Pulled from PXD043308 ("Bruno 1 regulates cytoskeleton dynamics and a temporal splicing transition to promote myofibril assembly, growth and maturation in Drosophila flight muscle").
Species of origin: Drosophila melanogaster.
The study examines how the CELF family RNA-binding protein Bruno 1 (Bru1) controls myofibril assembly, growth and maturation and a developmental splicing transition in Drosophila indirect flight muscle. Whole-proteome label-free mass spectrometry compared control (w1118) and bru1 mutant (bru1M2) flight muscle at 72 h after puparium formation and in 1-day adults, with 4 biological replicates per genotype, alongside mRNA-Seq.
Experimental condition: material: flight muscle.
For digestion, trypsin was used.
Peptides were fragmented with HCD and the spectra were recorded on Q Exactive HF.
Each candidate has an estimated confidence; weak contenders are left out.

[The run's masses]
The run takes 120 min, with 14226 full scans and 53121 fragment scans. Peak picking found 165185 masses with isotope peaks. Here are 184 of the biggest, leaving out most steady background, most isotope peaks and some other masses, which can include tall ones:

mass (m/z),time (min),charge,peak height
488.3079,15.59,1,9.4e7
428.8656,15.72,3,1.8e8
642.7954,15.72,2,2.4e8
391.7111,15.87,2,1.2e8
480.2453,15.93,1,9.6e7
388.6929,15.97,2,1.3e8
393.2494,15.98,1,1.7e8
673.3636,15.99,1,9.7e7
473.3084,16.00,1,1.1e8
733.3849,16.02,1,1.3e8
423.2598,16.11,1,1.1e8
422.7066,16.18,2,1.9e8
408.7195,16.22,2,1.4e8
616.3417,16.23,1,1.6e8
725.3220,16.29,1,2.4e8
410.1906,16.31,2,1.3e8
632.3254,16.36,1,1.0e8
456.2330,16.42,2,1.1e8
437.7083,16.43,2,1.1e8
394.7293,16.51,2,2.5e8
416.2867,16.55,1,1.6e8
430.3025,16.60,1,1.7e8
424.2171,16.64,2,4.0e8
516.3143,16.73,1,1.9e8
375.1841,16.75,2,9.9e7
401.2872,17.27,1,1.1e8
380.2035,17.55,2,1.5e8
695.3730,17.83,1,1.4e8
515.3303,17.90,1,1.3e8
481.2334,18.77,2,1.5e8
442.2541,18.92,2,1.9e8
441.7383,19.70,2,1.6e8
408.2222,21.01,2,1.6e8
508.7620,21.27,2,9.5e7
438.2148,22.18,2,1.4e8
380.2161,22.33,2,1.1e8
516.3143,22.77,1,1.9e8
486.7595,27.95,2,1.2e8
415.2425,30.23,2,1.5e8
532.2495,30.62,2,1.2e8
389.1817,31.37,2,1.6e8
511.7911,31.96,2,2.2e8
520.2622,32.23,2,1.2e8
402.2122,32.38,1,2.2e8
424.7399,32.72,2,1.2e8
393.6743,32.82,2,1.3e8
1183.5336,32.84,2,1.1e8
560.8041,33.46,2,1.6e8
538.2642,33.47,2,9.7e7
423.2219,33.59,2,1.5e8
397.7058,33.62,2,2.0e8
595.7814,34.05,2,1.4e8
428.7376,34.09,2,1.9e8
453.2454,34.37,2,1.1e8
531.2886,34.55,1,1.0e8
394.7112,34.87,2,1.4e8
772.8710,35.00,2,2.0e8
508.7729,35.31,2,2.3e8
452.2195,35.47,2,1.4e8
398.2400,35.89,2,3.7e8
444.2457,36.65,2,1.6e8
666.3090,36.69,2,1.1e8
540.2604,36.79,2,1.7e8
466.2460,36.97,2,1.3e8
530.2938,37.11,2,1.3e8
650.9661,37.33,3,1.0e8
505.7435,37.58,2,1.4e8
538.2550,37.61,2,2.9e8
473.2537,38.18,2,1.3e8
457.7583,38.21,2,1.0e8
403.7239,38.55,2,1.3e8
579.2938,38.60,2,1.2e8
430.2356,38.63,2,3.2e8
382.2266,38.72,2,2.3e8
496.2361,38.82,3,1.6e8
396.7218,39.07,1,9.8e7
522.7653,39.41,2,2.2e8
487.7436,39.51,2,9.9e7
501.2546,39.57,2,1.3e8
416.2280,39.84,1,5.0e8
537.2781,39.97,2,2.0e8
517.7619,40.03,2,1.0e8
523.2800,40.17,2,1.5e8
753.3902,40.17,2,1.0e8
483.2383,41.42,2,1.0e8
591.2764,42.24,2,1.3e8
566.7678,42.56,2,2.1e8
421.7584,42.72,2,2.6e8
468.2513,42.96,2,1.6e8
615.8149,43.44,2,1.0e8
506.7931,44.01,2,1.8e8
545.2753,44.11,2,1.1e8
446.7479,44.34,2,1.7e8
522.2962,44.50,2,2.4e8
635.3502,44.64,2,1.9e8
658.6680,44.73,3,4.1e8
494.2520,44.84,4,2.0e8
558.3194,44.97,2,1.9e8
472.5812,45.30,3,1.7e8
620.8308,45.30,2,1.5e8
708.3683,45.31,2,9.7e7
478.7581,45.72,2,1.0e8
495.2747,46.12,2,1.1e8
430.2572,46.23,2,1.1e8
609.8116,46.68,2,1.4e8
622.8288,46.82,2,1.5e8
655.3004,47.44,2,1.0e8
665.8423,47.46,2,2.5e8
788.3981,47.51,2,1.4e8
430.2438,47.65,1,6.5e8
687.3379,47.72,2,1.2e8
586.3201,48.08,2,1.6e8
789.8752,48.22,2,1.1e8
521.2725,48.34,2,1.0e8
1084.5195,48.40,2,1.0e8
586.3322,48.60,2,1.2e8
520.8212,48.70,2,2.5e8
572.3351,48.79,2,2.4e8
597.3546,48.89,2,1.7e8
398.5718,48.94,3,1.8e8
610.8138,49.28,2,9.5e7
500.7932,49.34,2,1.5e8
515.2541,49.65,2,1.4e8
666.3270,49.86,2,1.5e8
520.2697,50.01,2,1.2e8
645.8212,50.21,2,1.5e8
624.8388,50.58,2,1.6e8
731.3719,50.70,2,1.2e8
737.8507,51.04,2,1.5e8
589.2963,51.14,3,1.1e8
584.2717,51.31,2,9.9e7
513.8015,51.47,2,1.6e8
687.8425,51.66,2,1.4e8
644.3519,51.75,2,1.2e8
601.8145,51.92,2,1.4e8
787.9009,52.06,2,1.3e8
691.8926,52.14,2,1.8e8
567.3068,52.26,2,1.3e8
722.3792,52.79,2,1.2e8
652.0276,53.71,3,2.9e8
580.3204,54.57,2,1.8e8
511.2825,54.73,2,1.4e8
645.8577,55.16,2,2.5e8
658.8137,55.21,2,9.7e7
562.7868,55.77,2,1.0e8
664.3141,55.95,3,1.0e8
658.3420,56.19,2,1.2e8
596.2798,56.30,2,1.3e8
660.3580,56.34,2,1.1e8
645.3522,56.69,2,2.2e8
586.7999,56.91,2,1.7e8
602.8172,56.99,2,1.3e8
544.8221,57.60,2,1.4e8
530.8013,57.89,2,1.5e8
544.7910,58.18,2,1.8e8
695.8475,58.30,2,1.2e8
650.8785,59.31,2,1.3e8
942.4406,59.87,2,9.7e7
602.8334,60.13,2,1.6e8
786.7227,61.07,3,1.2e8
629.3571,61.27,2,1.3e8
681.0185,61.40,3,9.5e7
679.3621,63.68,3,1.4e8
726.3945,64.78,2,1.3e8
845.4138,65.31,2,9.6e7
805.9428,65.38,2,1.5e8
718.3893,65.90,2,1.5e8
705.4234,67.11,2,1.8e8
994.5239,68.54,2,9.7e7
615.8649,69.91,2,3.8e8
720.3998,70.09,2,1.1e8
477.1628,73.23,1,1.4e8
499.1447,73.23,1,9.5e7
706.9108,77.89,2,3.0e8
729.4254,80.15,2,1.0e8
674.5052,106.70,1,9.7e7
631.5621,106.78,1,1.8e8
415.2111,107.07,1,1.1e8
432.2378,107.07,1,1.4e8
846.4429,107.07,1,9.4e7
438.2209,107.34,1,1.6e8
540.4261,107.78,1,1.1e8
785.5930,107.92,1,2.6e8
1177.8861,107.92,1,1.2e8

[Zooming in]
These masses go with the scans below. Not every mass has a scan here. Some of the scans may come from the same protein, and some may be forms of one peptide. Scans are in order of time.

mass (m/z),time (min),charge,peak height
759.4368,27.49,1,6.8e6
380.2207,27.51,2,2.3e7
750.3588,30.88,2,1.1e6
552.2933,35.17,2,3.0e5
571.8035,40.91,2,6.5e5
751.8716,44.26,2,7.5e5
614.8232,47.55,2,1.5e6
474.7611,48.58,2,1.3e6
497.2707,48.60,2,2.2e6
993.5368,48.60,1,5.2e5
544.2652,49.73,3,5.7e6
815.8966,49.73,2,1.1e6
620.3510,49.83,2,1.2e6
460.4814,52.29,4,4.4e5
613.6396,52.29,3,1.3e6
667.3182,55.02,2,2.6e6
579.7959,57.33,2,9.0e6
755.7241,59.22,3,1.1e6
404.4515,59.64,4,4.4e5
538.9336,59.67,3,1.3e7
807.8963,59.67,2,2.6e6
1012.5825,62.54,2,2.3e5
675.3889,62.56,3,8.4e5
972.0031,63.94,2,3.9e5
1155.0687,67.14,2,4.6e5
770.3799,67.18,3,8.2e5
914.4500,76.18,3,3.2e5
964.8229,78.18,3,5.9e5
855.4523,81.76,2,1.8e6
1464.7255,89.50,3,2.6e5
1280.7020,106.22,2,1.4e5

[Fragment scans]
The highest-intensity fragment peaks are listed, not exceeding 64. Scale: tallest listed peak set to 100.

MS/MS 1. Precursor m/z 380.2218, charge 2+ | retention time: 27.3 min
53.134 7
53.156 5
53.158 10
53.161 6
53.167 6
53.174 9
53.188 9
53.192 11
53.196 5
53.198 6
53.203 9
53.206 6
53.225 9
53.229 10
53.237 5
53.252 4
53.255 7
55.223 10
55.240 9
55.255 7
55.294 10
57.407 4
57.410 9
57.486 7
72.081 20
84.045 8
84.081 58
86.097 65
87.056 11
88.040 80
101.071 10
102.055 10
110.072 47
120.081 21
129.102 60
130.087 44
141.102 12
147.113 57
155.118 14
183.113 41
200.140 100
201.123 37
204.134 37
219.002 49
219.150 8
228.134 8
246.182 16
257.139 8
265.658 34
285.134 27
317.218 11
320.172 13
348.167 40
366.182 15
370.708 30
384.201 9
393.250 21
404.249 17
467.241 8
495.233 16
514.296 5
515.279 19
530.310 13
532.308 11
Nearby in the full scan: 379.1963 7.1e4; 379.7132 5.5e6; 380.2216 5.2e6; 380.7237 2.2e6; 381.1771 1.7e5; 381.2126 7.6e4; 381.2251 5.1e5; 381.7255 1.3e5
Fragment annotation: 147.113 is y1 +K, 204.134 is y2 +G, 317.218 is y3 +I, 404.249 is y4 +S, 532.308 is y5 +Q, 228.134 is b2 +NI, 129.102 is y1-H2O, 130.087 is y1-NH3, 514.296 is y5-H2O, 515.279 is y5-NH3, 87.056 is a1, 200.140 is a2, 84.045 is immonium Q-NH3, 84.081 is immonium K-NH3, 86.097 is immonium L/I, 101.071 is immonium Q
Candidate sequences:
1. NIQSIGK [fairly high, 95%]

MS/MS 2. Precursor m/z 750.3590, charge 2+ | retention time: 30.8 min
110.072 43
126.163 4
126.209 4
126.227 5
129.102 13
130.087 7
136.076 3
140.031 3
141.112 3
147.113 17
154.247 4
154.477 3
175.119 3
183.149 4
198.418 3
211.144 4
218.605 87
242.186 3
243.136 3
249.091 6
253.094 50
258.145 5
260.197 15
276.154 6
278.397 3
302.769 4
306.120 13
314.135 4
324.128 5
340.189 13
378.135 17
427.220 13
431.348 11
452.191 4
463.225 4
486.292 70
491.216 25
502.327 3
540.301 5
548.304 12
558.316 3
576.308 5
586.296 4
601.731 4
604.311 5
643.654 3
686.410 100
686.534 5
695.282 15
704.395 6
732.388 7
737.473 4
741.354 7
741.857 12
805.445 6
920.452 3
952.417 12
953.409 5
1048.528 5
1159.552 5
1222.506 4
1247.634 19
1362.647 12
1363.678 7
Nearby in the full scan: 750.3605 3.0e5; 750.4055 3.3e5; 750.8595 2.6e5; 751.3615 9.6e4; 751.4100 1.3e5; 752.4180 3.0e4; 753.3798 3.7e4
Fragment annotation: 147.113 is y1 +K, 260.197 is y2 +L, 548.304 is y5 +SSN, 704.395 is y7 +GV, 805.445 is y8 +T, 1048.528 is y10 +QD, 1247.634 is y12 +AQ, 1362.647 is y13 +D, 253.094 is b2 +HD, 324.128 is b3 +A, 452.191 is b4 +Q, 695.282 is b6 +QD, 952.417 is b9 +TGV, 129.102 is y1-H2O, 130.087 is y1-NH3, 242.186 is y2-H2O, 1159.552 is y11-NH3, 306.120 is b3-H2O, 1222.506 is b12-H2O, 741.354 is precursor-H2O++, 741.857 is precursor-NH3++, 258.145 is int TGV, 110.072 is immonium H
Candidate sequences:
1. HDAQQDTGVSSNLK [high, 99%]

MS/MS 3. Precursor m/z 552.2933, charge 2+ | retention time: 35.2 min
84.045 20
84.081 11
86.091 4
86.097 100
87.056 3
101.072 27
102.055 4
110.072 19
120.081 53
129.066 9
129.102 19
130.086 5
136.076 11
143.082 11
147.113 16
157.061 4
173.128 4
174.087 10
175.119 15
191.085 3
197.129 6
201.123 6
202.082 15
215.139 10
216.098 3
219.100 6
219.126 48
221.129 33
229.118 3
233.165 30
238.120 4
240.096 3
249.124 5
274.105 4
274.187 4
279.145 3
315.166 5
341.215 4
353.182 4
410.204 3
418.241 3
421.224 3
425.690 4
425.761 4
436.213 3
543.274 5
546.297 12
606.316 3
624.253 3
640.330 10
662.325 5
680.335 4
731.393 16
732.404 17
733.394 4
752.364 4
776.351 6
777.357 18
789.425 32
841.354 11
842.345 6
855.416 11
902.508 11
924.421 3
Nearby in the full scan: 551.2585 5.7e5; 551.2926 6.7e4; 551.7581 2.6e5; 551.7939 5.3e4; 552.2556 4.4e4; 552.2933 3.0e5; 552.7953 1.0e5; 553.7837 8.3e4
Fragment annotation: 175.119 is y1 +R, 418.241 is y4 +ATA, 546.297 is y5 +Q, 732.404 is y7 +SV, 789.425 is y8 +G, 902.508 is y9 +L, 202.082 is b2 +NS, 315.166 is b3 +L, 87.056 is a1, 174.087 is a2, 84.045 is immonium Q-NH3, 86.097 is immonium L/I, 101.072 is immonium Q
Candidate sequences:
1. NSLGSVQATAR [high, 99%]

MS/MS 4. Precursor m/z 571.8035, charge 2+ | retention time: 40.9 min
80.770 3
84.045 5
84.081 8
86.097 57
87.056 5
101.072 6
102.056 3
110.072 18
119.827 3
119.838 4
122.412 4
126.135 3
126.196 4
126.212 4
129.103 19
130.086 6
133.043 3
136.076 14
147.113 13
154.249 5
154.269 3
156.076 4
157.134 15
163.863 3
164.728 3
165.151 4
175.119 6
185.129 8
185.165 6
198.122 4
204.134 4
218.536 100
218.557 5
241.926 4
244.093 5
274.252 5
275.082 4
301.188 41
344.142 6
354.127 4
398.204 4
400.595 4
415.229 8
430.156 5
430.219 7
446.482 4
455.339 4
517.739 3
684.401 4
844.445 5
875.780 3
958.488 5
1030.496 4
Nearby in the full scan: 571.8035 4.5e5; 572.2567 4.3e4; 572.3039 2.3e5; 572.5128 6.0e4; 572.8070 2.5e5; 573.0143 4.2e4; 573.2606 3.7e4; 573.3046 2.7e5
Fragment annotation: 147.113 is y1 +K, 204.134 is y2 +G, 301.188 is y3 +P, 415.229 is y4 +N, 684.401 is y7 +LGV, 844.445 is y8 +C(cam), 958.488 is y9 +N, 185.129 is b2 +IA, 129.103 is y1-H2O, 130.086 is y1-NH3, 398.204 is y4-NH3, 157.134 is a2, 84.081 is immonium K-NH3, 86.097 is immonium L/I, 87.056 is immonium N, 133.043 is immonium C(cam)
Candidate sequences:
1. IANC(cam)LGVNPGK [high, 99%]

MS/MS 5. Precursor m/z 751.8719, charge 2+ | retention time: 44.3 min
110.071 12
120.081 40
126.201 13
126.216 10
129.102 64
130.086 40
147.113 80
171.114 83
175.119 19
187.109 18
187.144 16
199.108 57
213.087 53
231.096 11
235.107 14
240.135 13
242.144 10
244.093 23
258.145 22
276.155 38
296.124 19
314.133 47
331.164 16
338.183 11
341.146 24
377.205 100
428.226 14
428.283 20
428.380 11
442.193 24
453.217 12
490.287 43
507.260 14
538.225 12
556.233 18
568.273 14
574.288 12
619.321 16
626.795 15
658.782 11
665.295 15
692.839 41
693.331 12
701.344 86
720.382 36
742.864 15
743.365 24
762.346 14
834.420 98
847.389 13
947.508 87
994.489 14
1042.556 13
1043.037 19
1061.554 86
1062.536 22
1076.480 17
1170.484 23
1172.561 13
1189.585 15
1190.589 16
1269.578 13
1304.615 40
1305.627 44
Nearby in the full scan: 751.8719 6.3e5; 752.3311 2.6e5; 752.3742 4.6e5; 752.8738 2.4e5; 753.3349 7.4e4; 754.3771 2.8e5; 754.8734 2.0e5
Fragment annotation: 147.113 is y1 +K, 276.155 is y2 +E, 377.205 is y3 +T, 490.287 is y4 +L, 619.321 is y5 +E, 720.382 is y6 +T, 834.420 is y7 +N, 947.508 is y8 +L, 1061.554 is y9 +N, 1189.585 is y10 +Q, 1304.615 is y11 +D, 701.344 is y12++ +P, 199.108 is b2 +TP, 314.133 is b3 +D, 442.193 is b4 +Q, 556.233 is b5 +N, 129.102 is y1-H2O, 130.086 is y1-NH3, 258.145 is y2-H2O, 1172.561 is y10-NH3, 692.839 is y12-NH3++, 296.124 is b3-H2O, 538.225 is b5-H2O, 171.114 is a2, 742.864 is precursor-H2O++, 743.365 is precursor-NH3++, 213.087 is int PD, 231.096 is int TE, 244.093 is int DQ, 341.146 is int PDQ, 568.273 is int PDQNL, 1190.589 is y10 isotope, 1305.627 is y11 isotope
Candidate sequences:
1. TPDQNLNTELTEK [high, 99%]

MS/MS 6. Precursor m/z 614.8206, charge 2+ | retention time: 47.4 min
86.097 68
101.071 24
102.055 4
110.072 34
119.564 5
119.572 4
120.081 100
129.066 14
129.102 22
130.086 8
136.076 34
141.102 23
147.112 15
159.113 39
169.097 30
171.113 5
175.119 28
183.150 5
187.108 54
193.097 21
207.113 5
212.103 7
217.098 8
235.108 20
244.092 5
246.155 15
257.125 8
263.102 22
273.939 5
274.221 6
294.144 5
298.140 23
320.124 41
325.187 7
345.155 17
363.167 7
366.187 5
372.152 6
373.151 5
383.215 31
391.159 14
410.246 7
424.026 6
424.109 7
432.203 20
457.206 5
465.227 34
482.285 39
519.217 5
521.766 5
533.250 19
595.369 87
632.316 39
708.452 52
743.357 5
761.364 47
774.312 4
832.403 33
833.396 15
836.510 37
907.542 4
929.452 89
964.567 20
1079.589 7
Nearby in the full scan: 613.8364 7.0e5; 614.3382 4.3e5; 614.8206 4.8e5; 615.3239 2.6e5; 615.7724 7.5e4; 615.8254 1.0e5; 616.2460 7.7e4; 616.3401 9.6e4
Fragment annotation: 175.119 is y1 +R, 432.203 is y3 +PC(cam), 533.250 is y4 +T, 632.316 is y5 +V, 761.364 is y6 +E, 832.403 is y7 +A, 929.452 is y8 +P, 465.227 is y8++, 521.766 is y9++ +L, 187.108 is b2 +SV, 743.357 is y6-H2O, 169.097 is b2-H2O, 159.113 is a2, 298.140 is int PAE, 86.097 is immonium L/I, 102.055 is immonium E
Candidate sequences:
1. SVLPAEVTPC(cam)R [high, 99%]

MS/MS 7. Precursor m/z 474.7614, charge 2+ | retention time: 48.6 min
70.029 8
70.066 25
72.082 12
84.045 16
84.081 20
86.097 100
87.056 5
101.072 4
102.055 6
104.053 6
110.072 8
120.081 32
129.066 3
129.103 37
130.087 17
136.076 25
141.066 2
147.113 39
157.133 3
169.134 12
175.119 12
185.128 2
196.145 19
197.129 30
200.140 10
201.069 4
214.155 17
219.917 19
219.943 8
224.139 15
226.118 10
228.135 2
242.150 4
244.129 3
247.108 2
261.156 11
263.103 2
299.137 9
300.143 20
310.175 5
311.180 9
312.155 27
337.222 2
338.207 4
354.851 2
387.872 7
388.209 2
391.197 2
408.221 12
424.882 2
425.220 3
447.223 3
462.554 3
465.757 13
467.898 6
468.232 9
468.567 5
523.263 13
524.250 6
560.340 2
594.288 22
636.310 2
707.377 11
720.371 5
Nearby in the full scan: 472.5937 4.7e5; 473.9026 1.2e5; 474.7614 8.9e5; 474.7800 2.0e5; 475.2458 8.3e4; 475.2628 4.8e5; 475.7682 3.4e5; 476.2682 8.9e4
Fragment annotation: 147.113 is y1 +K, 261.156 is y2 +N, 408.221 is y3 +F, 594.288 is y5 +AD, 707.377 is y6 +L, 242.150 is b2 +QL, 129.103 is y1-H2O, 130.087 is y1-NH3, 244.129 is y2-NH3, 391.197 is y3-NH3, 224.139 is b2-H2O, 337.222 is b3-H2O, 338.207 is b3-NH3, 101.072 is a1, 214.155 is a2, 465.757 is precursor-H2O++, 157.133 is int LA-CO, 185.128 is int LA, 263.103 is int DF, 447.223 is int LADF, 84.045 is immonium Q-NH3, 84.081 is immonium K-NH3, 86.097 is immonium L/I, 87.056 is immonium N, 120.081 is immonium F
Candidate sequences:
1. QLLADFNK [high, 99%]

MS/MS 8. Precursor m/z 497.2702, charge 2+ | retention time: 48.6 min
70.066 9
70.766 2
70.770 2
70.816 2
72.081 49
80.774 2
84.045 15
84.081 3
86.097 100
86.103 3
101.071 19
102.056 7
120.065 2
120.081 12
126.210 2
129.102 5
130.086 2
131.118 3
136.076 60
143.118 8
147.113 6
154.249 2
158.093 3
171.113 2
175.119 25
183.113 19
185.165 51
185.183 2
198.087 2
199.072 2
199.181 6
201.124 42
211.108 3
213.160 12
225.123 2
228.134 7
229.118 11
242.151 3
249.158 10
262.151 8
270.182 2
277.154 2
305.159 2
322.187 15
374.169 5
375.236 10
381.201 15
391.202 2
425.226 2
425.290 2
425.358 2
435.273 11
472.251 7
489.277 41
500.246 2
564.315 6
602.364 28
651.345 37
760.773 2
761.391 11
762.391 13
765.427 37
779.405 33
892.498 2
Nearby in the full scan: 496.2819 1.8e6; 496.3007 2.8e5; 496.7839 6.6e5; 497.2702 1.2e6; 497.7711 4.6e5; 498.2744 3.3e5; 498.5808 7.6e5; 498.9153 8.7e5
Fragment annotation: 175.119 is y1 +R, 262.151 is y2 +S, 375.236 is y3 +L, 489.277 is y4 +N, 602.364 is y5 +L, 765.427 is y6 +Y, 229.118 is b2 +EV, 158.093 is y1-NH3, 472.251 is y4-NH3, 211.108 is b2-H2O, 374.169 is b3-H2O, 102.056 is a1, 201.124 is a2, 228.134 is int LN, 249.158 is int YL-CO, 277.154 is int YL, 72.081 is immonium V, 84.045 is immonium E-H2O, 86.097 is immonium L/I, 136.076 is immonium Y
Candidate sequences:
1. EVYLNLSR [high, 99%]

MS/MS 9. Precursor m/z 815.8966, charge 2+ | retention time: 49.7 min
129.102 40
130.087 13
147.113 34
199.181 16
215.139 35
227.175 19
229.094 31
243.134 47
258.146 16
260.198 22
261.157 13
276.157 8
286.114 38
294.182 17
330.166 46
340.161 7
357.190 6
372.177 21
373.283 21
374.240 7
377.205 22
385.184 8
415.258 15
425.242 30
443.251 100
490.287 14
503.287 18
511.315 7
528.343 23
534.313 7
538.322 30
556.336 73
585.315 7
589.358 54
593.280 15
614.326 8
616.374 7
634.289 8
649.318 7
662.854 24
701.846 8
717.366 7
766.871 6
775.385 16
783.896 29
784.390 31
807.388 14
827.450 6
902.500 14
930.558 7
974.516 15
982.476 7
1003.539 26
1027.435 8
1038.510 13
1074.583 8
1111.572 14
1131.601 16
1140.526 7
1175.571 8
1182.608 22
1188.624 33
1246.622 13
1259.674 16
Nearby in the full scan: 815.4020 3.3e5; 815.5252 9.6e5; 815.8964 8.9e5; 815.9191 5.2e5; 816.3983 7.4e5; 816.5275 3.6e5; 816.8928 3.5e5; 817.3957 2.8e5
Fragment annotation: 147.113 is y1 +K, 294.182 is y2 +F, 649.318 is y5 +HM(ox)A, 1038.510 is y8 +FLE, 1175.571 is y9 +H, 701.846 is y12++ +GVA, 229.094 is b2 +NN, 286.114 is b3 +G, 385.184 is b4 +V, 593.280 is b6 +AH, 982.476 is b9 +FLE, 129.102 is y1-H2O, 130.087 is y1-NH3, 585.315 is y5-CH4SO, 974.516 is y8-CH4SO, 1111.572 is y9-CH4SO, 1182.608 is y10-CH4SO, 357.190 is a4, 783.896 is precursor-CH4SO++, 807.388 is precursor-NH3++
Candidate sequences:
1. NNGVAHFLEHM(ox)AFK [high, 99%]
Looks chimeric with: LEEAGGATSAQIELNK, charge 2, m/z 815.92; its peaks: 243.134 is b2, 261.157 is y2, 372.177 is b3, 374.240 is y3, 503.287 is y4, 902.500 is y8, 1003.539 is y9, 1074.583 is y10, 1131.601 is y11, 1188.624 is y12

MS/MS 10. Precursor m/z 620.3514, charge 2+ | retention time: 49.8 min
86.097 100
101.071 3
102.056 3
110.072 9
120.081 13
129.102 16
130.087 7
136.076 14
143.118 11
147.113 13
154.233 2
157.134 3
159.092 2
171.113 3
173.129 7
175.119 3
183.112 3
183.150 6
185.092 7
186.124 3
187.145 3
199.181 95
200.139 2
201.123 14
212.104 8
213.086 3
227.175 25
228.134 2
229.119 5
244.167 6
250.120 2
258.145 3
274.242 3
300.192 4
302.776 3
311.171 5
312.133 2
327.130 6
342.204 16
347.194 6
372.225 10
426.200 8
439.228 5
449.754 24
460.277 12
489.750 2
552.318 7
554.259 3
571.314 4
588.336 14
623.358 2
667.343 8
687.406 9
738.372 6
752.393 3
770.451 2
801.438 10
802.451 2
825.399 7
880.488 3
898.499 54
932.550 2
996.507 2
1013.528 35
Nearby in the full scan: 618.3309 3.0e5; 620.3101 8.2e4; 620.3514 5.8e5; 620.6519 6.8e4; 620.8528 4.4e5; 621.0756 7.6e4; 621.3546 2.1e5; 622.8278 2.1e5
Fragment annotation: 147.113 is y1 +K, 347.194 is y3 +AE, 460.277 is y4 +L, 588.336 is y5 +Q, 687.406 is y6 +V, 801.438 is y7 +N, 898.499 is y8 +P, 449.754 is y8++, 1013.528 is y9 +D, 227.175 is b2 +LI, 342.204 is b3 +D, 129.102 is y1-H2O, 130.087 is y1-NH3, 258.145 is y2-H2O, 571.314 is y5-NH3, 880.488 is y8-H2O, 996.507 is y9-NH3, 199.181 is a2, 185.092 is int DP-CO, 200.139 is int VQ-CO, 201.123 is int ID-CO, 212.104 is int PN, 213.086 is int DP, 228.134 is int VQ, 229.119 is int ID, 311.171 is int PNV, 327.130 is int DPN, 426.200 is int DPNV, 439.228 is int PNVQ, 552.318 is int PNVQL, 86.097 is immonium L/I, 101.071 is immonium Q, 102.056 is immonium E
Candidate sequences:
1. LIDPNVQLAEK [high, 99%]

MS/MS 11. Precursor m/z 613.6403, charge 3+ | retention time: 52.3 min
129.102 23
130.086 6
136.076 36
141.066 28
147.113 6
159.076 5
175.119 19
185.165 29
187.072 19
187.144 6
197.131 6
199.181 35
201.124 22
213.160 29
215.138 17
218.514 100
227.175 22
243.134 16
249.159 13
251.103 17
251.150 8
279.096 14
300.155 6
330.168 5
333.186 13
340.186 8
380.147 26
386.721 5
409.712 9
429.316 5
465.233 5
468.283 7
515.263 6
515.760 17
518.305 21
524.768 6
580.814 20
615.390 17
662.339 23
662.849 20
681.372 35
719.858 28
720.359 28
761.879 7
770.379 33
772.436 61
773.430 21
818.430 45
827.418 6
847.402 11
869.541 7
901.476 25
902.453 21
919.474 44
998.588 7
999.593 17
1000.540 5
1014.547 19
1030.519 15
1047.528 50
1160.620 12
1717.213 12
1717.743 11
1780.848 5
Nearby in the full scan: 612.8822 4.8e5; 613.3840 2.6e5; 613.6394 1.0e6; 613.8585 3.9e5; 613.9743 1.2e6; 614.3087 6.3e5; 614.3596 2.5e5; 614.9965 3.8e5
Fragment annotation: 175.119 is y1 +R, 333.186 is y3 +AS, 518.305 is y4 +K(cam), 681.372 is y5 +Y, 818.430 is y6 +H, 409.712 is y6++, 919.474 is y7 +T, 1047.528 is y8 +Q, 1160.620 is y9 +I, 580.814 is y9++, 662.339 is y10++ +Y, 719.858 is y11++ +D, 770.379 is y12++ +T, 187.072 is b2 +AD, 300.155 is b3 +L, 901.476 is y7-H2O, 902.453 is y7-NH3, 1030.519 is y8-NH3, 515.263 is y8-H2O++, 515.760 is y8-NH3++, 761.879 is y12-NH3++, 159.076 is a2, 187.144 is int LT-CO, 215.138 is int LT, 251.103 is int DY-CO, 279.096 is int DY, 330.168 is int DLT, 380.147 is int TDY, 136.076 is immonium Y, 720.359 is y11++ isotope
Candidate sequences:
1. ADLTDYIQTHYK(cam)ASR [fairly high, 90%]

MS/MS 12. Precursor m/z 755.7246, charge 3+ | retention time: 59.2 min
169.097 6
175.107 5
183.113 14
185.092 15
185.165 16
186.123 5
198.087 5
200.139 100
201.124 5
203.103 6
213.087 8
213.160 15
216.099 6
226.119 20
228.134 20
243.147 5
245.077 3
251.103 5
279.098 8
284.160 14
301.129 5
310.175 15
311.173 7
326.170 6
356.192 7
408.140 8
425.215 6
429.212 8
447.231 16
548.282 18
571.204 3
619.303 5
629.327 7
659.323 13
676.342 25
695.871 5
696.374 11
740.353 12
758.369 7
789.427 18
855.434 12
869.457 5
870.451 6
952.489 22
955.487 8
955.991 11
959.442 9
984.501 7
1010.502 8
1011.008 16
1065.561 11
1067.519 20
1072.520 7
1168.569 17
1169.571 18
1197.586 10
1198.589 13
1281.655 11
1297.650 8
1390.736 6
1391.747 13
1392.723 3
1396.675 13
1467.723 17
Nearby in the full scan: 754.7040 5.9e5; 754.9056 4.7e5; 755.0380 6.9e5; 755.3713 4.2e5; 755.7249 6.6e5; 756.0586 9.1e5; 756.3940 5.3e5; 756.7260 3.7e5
Fragment annotation: 310.175 is y2 +YK, 447.231 is y3 +H, 548.282 is y4 +T, 676.342 is y5 +Q, 789.427 is y6 +I, 952.489 is y7 +Y, 1067.519 is y8 +D, 1168.569 is y9 +T, 1281.655 is y10 +L, 1396.675 is y11 +D, 1467.723 is y12 +A, 855.434 is y14++ +GK(cam), 955.487 is y16++ +SI, 228.134 is b2 +NI, 356.192 is b3 +Q, 984.501 is b9, 659.323 is y5-NH3, 1010.502 is y17-H2O++, 1011.008 is y17-NH3++, 425.215 is b4-H2O, 200.139 is a2, 183.113 is int SI-H2O, 198.087 is int QS-H2O, 201.124 is int SI, 216.099 is int QS, 243.147 is int GK(cam), 251.103 is int DY-CO, 279.098 is int DY, 301.129 is int HY, 429.212 is int GK(cam)AD, 955.991 is y16++ isotope, 1169.571 is y9 isotope
Candidate sequences:
1. NIQSIGK(cam)ADLTDYIQTHYK [medium, 75%]

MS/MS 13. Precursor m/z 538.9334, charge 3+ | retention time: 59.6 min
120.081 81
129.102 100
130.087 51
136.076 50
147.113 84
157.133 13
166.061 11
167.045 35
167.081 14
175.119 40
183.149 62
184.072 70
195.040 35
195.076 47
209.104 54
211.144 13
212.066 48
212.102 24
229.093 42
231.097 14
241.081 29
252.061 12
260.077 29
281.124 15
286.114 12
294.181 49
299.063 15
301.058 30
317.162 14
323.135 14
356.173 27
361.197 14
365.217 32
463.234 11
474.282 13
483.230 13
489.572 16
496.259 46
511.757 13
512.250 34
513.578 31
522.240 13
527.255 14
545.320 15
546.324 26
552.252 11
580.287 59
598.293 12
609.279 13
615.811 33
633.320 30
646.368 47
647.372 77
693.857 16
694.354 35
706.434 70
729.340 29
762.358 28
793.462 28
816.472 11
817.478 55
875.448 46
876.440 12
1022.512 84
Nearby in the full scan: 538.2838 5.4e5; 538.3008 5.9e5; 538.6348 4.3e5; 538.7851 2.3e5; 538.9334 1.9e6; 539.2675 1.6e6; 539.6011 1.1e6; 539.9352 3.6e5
Compared with scan 9, the neutral mass is about 16.00 Da lighter. Recurring here: that scan's b2, b3, y1 and y2. Moved by the same mass, divided by the ion's charge: that scan's y5 to 633.320, y8 to 1022.512, y12++ to 693.857.
Fragment annotation: 147.113 is y1 +K, 294.181 is y2 +F, 365.217 is y3 +A, 496.259 is y4 +M, 633.320 is y5 +H, 317.162 is y5++, 762.358 is y6 +E, 875.448 is y7 +L, 1022.512 is y8 +F, 511.757 is y8++, 580.287 is y9++ +H, 615.811 is y10++ +A, 693.857 is y12++ +GV, 229.093 is b2 +NN, 286.114 is b3 +G, 129.102 is y1-H2O, 130.087 is y1-NH3, 212.066 is b2-NH3, 483.230 is b9-NH3++, 356.173 is int AHF, 120.081 is immonium F
Candidate sequences:
1. NNGVAHFLEHMAFK [high, 99%]
Looks chimeric with: EEGLTALWR, charge 2, m/z 537.78; its peaks: 175.119 is y1, 361.197 is y2, 474.282 is y3, 545.320 is y4, 646.368 is y5, 816.472 is y7

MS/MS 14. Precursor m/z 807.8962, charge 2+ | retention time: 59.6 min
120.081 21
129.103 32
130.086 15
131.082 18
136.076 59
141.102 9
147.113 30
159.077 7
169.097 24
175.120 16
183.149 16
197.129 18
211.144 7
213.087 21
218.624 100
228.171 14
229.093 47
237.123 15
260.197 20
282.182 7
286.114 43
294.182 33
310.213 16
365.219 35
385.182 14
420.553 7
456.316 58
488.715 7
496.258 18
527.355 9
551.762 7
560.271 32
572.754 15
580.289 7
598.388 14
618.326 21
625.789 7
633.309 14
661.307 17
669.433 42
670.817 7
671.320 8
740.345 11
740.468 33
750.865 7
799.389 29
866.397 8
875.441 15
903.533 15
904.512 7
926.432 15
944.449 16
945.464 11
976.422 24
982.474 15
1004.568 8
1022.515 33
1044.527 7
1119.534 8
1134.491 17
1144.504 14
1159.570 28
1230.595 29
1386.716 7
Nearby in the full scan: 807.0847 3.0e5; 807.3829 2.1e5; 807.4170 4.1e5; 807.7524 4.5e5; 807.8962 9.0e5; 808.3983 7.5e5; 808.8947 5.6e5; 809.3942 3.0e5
Same neutral mass as scan 13, in a different charge state and at about the same time. Shared peaks include that scan's y1, y2, y3, y4, y5, y7, y8 and y9++.
Fragment annotation: 147.113 is y1 +K, 294.182 is y2 +F, 365.219 is y3 +A, 496.258 is y4 +M, 633.309 is y5 +H, 875.441 is y7 +LE, 1022.515 is y8 +F, 1159.570 is y9 +H, 580.289 is y9++, 1230.595 is y10 +A, 750.865 is y13++ +NGV, 229.093 is b2 +NN, 286.114 is b3 +G, 385.182 is b4 +V, 740.345 is b7 +AHF, 982.474 is b9 +LE, 1119.534 is b10 +H, 560.271 is b10++, 625.789 is b11++ +M, 661.307 is b12++ +A, 129.103 is y1-H2O, 130.086 is y1-NH3, 551.762 is b10-NH3++, 799.389 is precursor-NH3++, 120.081 is immonium F
Candidate sequences:
1. NNGVAHFLEHMAFK [high, 99%]

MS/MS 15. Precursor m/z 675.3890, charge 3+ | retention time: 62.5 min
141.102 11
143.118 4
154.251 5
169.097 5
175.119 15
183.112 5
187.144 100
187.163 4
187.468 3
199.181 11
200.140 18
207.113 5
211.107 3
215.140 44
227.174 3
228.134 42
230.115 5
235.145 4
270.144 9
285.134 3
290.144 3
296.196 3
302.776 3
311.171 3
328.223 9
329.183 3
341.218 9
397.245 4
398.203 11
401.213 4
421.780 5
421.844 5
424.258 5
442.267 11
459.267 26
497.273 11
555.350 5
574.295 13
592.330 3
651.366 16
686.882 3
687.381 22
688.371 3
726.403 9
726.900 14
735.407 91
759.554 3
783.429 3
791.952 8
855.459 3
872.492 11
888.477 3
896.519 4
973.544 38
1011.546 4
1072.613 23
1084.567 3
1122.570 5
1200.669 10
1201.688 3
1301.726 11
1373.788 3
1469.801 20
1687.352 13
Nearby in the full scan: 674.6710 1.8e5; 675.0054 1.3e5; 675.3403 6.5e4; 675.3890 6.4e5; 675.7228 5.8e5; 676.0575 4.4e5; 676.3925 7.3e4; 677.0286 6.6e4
Fragment annotation: 175.119 is y1 +R, 459.267 is y4 +NGL, 574.295 is y5 +D, 687.381 is y6 +L, 872.492 is y7 +K(cam), 973.544 is y8 +T, 1072.613 is y9 +V, 1200.669 is y10 +Q, 1301.726 is y11 +T, 651.366 is y11++, 686.882 is y12++ +A, 1469.801 is y13 +P, 735.407 is y13++, 791.952 is y14++ +I, 215.140 is b2 +TL, 328.223 is b3 +L, 442.267 is b4 +N, 555.350 is b5 +I, 592.330 is y10-NH3++, 726.403 is y13-H2O++, 726.900 is y13-NH3++, 783.429 is y14-NH3++, 424.258 is b4-H2O, 187.144 is a2, 141.102 is int PA-CO, 169.097 is int PA, 199.181 is int LL-CO, 200.140 is int LN-CO, 227.174 is int LL, 228.134 is int LN, 230.115 is int TQ, 270.144 is int PAT, 311.171 is int TQV-H2O, 329.183 is int TQV, 341.218 is int LLN, 398.203 is int PATQ, 497.273 is int PATQV
Candidate sequences:
1. TLLNIPATQVTK(cam)LDNGLR [fairly high, 90%]

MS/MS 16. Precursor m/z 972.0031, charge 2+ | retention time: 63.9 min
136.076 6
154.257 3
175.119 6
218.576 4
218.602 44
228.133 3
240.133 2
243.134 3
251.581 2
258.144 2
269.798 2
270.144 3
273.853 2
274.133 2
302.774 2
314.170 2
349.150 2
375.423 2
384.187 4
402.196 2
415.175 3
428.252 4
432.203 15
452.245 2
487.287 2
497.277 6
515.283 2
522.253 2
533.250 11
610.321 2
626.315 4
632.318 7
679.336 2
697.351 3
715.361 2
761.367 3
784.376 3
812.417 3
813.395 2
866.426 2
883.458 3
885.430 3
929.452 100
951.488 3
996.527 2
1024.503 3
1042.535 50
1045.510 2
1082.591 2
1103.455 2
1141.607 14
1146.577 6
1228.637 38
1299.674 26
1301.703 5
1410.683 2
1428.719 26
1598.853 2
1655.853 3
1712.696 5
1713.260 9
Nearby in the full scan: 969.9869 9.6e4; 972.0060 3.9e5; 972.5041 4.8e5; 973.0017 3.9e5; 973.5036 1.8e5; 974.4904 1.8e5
Against scan 6, the neutral mass is about 714.37 Da heavier. Shared peaks include scan 6's y1, y3, y4, y5, y6 and y8.
Fragment annotation: 175.119 is y1 +R, 432.203 is y3 +PC(cam), 533.250 is y4 +T, 632.318 is y5 +V, 761.367 is y6 +E, 929.452 is y8 +PA, 1042.535 is y9 +L, 1141.607 is y10 +V, 1228.637 is y11 +S, 1299.674 is y12 +A, 1428.719 is y13 +E, 1655.853 is y16 +GGL, 402.196 is b5, 515.283 is b6 +L, 715.361 is b8 +EA, 415.175 is y3-NH3, 270.144 is b3-H2O, 384.187 is b5-H2O, 497.277 is b6-H2O, 626.315 is b7-H2O, 697.351 is b8-H2O, 883.458 is b10-H2O, 487.287 is a6, 228.133 is int LGG, 240.133 is int SLG-H2O, 243.134 is int LE, 258.144 is int SLG, 314.170 is int LEA
Candidate sequences:
1. SSLGGLEASVLPAEVTPC(cam)R [high, 99%]

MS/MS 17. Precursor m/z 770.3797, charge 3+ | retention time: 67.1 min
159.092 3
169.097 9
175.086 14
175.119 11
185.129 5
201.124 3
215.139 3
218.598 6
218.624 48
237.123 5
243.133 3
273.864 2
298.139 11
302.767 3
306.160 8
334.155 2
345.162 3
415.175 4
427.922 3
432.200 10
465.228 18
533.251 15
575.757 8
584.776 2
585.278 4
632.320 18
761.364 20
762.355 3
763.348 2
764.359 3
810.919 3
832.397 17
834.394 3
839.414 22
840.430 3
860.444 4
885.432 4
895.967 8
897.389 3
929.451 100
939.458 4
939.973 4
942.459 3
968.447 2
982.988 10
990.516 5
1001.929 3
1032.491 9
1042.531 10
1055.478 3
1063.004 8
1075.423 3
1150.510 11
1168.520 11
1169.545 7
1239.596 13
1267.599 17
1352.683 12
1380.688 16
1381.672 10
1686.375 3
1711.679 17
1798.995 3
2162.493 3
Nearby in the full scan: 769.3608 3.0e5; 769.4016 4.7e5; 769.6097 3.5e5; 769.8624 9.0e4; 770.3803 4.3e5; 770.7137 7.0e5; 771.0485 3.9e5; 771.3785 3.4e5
Relative to scan 16, the neutral mass is about 366.13 Da heavier. Shared peaks include scan 16's y1, y3, y4, y5, y6, y8 and y9.
Fragment annotation: 175.119 is y1 +R, 432.200 is y3 +PC(cam), 533.251 is y4 +T, 632.320 is y5 +V, 761.364 is y6 +E, 832.397 is y7 +A, 929.451 is y8 +P, 465.228 is y8++, 1042.531 is y9 +L, 839.414 is y16++, 895.967 is y17++ +L, 982.988 is y19++ +SS, 1063.004 is y20++ +C(cam), 185.129 is b2 +LA, 345.162 is b3 +C(cam), 1168.520 is b12, 1267.599 is b13 +V, 1380.688 is b14 +L, 415.175 is y3-NH3, 1150.510 is b12-H2O, 1239.596 is a13, 1352.683 is a14, 169.097 is int PA, 201.124 is int SL, 298.139 is int PAE
Candidate sequences:
1. LAC(cam)SSLGGLEASVLPAEVTPC(cam)R and a sodium ion in place of a proton (+21.982 Da), position not fixed by the fragments [fairly high, 90%]

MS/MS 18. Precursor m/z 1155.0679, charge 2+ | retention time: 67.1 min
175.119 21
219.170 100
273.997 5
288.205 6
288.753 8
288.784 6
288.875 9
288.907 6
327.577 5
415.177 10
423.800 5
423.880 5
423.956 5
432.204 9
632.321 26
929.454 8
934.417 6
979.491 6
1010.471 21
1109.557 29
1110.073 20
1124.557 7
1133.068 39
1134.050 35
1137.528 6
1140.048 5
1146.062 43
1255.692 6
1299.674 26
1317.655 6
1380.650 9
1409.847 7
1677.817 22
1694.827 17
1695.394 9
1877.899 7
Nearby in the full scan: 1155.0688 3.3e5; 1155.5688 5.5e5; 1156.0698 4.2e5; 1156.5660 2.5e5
Fragment annotation: 175.119 is y1 +R, 432.204 is y3 +PC(cam), 632.321 is y5 +VT, 929.454 is y8 +PAE, 1299.674 is y12, 1010.471 is b10, 1677.817 is b17, 415.177 is y3-NH3, 1146.062 is precursor-H2O++
Candidate sequences:
1. LAC(cam)SSLGGLEASVLPAEVTPC(cam)R with a sodium ion in place of a proton (+21.982 Da); the site is not settled [low, 40%]

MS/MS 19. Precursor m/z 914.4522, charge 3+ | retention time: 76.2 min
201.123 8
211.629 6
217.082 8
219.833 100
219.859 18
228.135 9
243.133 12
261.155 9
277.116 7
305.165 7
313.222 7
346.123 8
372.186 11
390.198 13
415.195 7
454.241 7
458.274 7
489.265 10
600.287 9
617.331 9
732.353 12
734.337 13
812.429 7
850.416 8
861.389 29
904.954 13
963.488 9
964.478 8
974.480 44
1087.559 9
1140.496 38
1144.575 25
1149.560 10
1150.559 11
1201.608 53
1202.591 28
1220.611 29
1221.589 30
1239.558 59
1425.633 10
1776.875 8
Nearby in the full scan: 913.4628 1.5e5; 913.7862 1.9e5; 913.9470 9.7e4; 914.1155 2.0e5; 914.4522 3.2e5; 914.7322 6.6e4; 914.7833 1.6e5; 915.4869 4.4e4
Fragment annotation: 261.155 is y3 +GGK, 390.198 is y4 +E, 489.265 is y5 +V, 617.331 is y6 +Q, 732.353 is y7 +D, 861.389 is y8 +E, 974.480 is y9 +L, 1087.559 is y10 +I, 1144.575 is y11 +G, 1201.608 is y12 +G, 964.478 is y18++, 243.133 is b2 +EL, 600.287 is b5 +YGH, 1140.496 is b10, 1239.558 is b11 +V, 1425.633 is b12 +W, 372.186 is y4-H2O, 228.135 is int QV
Candidate sequences:
1. ELYGHPDNVDVWLGGILEDQVEGGK isolated at M+2 [high, 99%]

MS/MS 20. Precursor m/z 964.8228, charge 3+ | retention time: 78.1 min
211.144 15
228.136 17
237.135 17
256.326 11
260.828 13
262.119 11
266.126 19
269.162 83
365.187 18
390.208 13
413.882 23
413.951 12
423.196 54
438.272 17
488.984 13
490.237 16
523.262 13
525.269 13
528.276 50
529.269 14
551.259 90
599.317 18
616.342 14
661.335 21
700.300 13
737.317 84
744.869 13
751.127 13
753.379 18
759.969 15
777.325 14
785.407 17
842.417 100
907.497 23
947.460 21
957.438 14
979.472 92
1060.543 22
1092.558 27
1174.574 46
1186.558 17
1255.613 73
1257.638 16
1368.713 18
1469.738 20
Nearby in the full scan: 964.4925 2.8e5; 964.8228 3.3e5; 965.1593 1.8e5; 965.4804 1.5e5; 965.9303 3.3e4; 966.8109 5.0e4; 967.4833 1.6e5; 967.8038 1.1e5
Fragment annotation: 269.162 is y2 +HI, 528.276 is y5 +TGT, 599.317 is y6 +A, 785.407 is y7 +W, 842.417 is y8 +G, 979.472 is y9 +H, 490.237 is y9++, 1092.558 is y10 +L, 1255.613 is y11 +Y, 1368.713 is y12 +I, 1469.738 is y13 +T, 423.196 is b4, 551.259 is b5 +Q, 737.317 is b7 +GE, 947.460 is b9 +PL, 1060.543 is b10 +L, 1174.574 is b11 +N, 661.335 is b12++ +F, 753.379 is b14-H2O++, 523.262 is a5, 211.144 is int PL, 228.136 is int LN, 237.135 is int VH, 262.119 is int NF, 266.126 is int HQ, 438.272 is int PLLN
Candidate sequences:
1. ADVHQGEPLLNFTTIYLHGWATGTHI isolated at M+1 [high, 99%]

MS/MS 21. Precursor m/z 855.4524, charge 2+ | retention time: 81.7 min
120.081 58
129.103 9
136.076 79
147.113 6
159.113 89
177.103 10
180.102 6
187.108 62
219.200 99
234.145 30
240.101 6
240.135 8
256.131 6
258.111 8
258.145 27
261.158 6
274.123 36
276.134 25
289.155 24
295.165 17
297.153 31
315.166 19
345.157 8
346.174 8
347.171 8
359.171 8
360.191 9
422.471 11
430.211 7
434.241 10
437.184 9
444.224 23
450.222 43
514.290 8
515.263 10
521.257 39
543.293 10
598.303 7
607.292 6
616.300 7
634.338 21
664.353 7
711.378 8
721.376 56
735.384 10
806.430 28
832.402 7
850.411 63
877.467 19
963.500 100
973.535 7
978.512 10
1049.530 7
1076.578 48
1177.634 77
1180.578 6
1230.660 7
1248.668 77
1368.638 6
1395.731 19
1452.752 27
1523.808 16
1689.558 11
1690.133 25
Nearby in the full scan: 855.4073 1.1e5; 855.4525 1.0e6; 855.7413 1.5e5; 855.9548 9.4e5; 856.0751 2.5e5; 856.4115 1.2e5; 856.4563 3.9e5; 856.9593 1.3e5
Fragment annotation: no assignments
Candidate sequences: unassigned

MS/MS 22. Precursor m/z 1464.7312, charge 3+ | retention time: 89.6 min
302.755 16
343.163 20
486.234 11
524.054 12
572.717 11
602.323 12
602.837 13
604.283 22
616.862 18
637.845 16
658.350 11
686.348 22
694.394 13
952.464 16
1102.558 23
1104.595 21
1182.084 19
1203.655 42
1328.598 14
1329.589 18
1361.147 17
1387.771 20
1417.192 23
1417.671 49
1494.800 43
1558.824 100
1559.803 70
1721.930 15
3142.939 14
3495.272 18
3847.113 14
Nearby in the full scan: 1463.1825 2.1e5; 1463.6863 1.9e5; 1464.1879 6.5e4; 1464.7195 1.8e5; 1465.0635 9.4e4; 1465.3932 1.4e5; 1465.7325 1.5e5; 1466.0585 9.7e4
Fragment annotation: 604.283 is y5, 1102.558 is y10, 1558.824 is y14, 1417.671 is y25++, 486.234 is b4, 686.348 is b6 +SL, 1104.595 is b10, 1203.655 is b11 +V, 602.323 is b11++, 637.845 is b12++ +A, 1387.771 is b13 +I, 694.394 is b13++, 1182.084 is b22++, 1417.192 is b26++, 343.163 is int DNI
Candidate sequences:
1. VRDDSLPLAHVAIAVEGC(cam)GWTDQDNIPLM(ox)VANTLVGAWDR isolated at M+1 [medium, 80%]
2. VRDDSLPLAHVAIAVEGC(cam)GWTDQDN(deam)IPLM(ox)VANTLVGAWDR [very low, 5%]
The 1 Da shift has two readings: isotope or deamidation.

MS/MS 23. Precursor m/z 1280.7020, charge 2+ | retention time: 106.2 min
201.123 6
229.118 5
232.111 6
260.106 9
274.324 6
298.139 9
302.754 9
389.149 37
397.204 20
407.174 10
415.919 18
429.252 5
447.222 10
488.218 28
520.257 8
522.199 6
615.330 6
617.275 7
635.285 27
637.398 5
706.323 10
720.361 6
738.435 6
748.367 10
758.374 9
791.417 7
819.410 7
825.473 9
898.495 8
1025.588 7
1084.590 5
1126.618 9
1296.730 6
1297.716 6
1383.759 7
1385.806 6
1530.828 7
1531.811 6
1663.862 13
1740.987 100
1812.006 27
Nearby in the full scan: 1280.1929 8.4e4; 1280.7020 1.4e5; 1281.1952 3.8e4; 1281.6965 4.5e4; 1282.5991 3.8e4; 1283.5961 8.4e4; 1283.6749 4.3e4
Fragment annotation: 637.398 is y5, 738.435 is y6 +T, 825.473 is y7 +S, 1025.588 is y9 +SI, 1126.618 is y10 +T, 1296.730 is y12 +GL, 1383.759 is y13 +S, 1530.828 is y14 +F, 1740.987 is y16 +PI, 1812.006 is y17 +A, 229.118 is b2 +DI, 389.149 is b3 +C(cam), 488.218 is b4 +V, 635.285 is b5 +F, 748.367 is b6 +L, 819.410 is b7 +A, 617.275 is b5-H2O, 201.123 is a2, 232.111 is int C(cam)V-CO, 260.106 is int C(cam)V, 407.174 is int C(cam)VF, 429.252 is int FLAP, 520.257 is int IC(cam)VF
Candidate sequences:
1. DIC(cam)VFLAPIFSGLTSISTYLLTK isolated at M+1 [high, 99%]

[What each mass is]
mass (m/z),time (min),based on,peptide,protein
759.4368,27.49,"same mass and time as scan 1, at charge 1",NIQSIGK,UQCR-C1
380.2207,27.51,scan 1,NIQSIGK,UQCR-C1
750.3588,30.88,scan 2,HDAQQDTGVSSNLK,Stt3B
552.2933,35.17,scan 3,NSLGSVQATAR,Pxn
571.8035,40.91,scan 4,IANC(cam)LGVNPGK,AIMP3
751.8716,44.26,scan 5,TPDQNLNTELTEK,Pxn
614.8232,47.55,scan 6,SVLPAEVTPC(cam)R,UQCR-C1
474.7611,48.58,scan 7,QLLADFNK,AIMP3
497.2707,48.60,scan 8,EVYLNLSR,AIMP3
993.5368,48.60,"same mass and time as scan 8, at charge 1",EVYLNLSR,AIMP3
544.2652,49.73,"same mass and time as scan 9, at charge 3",NNGVAHFLEHM(ox)AFK,UQCR-C1
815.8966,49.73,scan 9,NNGVAHFLEHM(ox)AFK,UQCR-C1
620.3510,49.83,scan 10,LIDPNVQLAEK,Pxn
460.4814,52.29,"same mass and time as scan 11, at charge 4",ADLTDYIQTHYK(cam)ASR,UQCR-C1
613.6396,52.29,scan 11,ADLTDYIQTHYK(cam)ASR,UQCR-C1
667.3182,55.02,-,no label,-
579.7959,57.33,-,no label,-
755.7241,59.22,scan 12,NIQSIGK(cam)ADLTDYIQTHYK (uncertain),"UQCR-C1, if the peptide is right"
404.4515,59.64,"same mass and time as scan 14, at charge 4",NNGVAHFLEHMAFK,UQCR-C1
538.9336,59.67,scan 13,NNGVAHFLEHMAFK,UQCR-C1
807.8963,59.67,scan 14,NNGVAHFLEHMAFK,UQCR-C1
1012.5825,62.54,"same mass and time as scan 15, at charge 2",TLLNIPATQVTK(cam)LDNGLR,UQCR-C1
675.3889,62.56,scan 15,TLLNIPATQVTK(cam)LDNGLR,UQCR-C1
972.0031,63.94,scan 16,SSLGGLEASVLPAEVTPC(cam)R,UQCR-C1
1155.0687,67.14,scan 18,"LAC(cam)SSLGGLEASVLPAEVTPC(cam)R and a sodium ion in place of a proton (+21.982 Da), position not fixed by the fragments (only a guess)","UQCR-C1, if the peptide is right"
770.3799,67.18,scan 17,"LAC(cam)SSLGGLEASVLPAEVTPC(cam)R, carrying a sodium ion in place of a proton (+21.982 Da) at an undetermined site",UQCR-C1
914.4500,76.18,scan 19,ELYGHPDNVDVWLGGILEDQVEGGK isolated at M+2,Pxn
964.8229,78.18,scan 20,ADVHQGEPLLNFTTIYLHGWATGTHI isolated at M+1,AIMP3
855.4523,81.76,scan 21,no label,-
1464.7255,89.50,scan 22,VRDDSLPLAHVAIAVEGC(cam)GWTDQDNIPLM(ox)VANTLVGAWDR isolated at M+1 (uncertain),UQCR-C1
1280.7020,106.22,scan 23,DIC(cam)VFLAPIFSGLTSISTYLLTK isolated at M+1,Stt3B

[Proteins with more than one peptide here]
- Scans 1, 6, 9, 11, 13, 14, 15, 16, 17 and 22: 8 peptides of Mitochondrial-processing peptidase subunit beta (UQCR-C1, Q9VFF0). These scans cover residues 34-51, 79-92, 200-221, 238-259 and 267-306 of its 470 residues. Scans 12 and 18 may belong here too.
- Scans 2 and 23: 2 peptides of dolichyl-diphosphooligosaccharide--protein glycotransferase (Stt3B, Q7KN63). These scans cover residues 138-160 and 497-510 of its 797 residues.
- Scans 3, 5, 10 and 19: 4 peptides of Peroxidasin (Pxn, Q9VZZ4). These scans cover residues 441-451, 593-603, 1165-1177 and 1238-1262 of its 1527 residues.
- Scans 4, 7, 8 and 20: 4 peptides of RH48588p (AIMP3, Q8MTU4). These scans cover residues 29-39, 113-120, 157-164 and 173-198 of its 198 residues.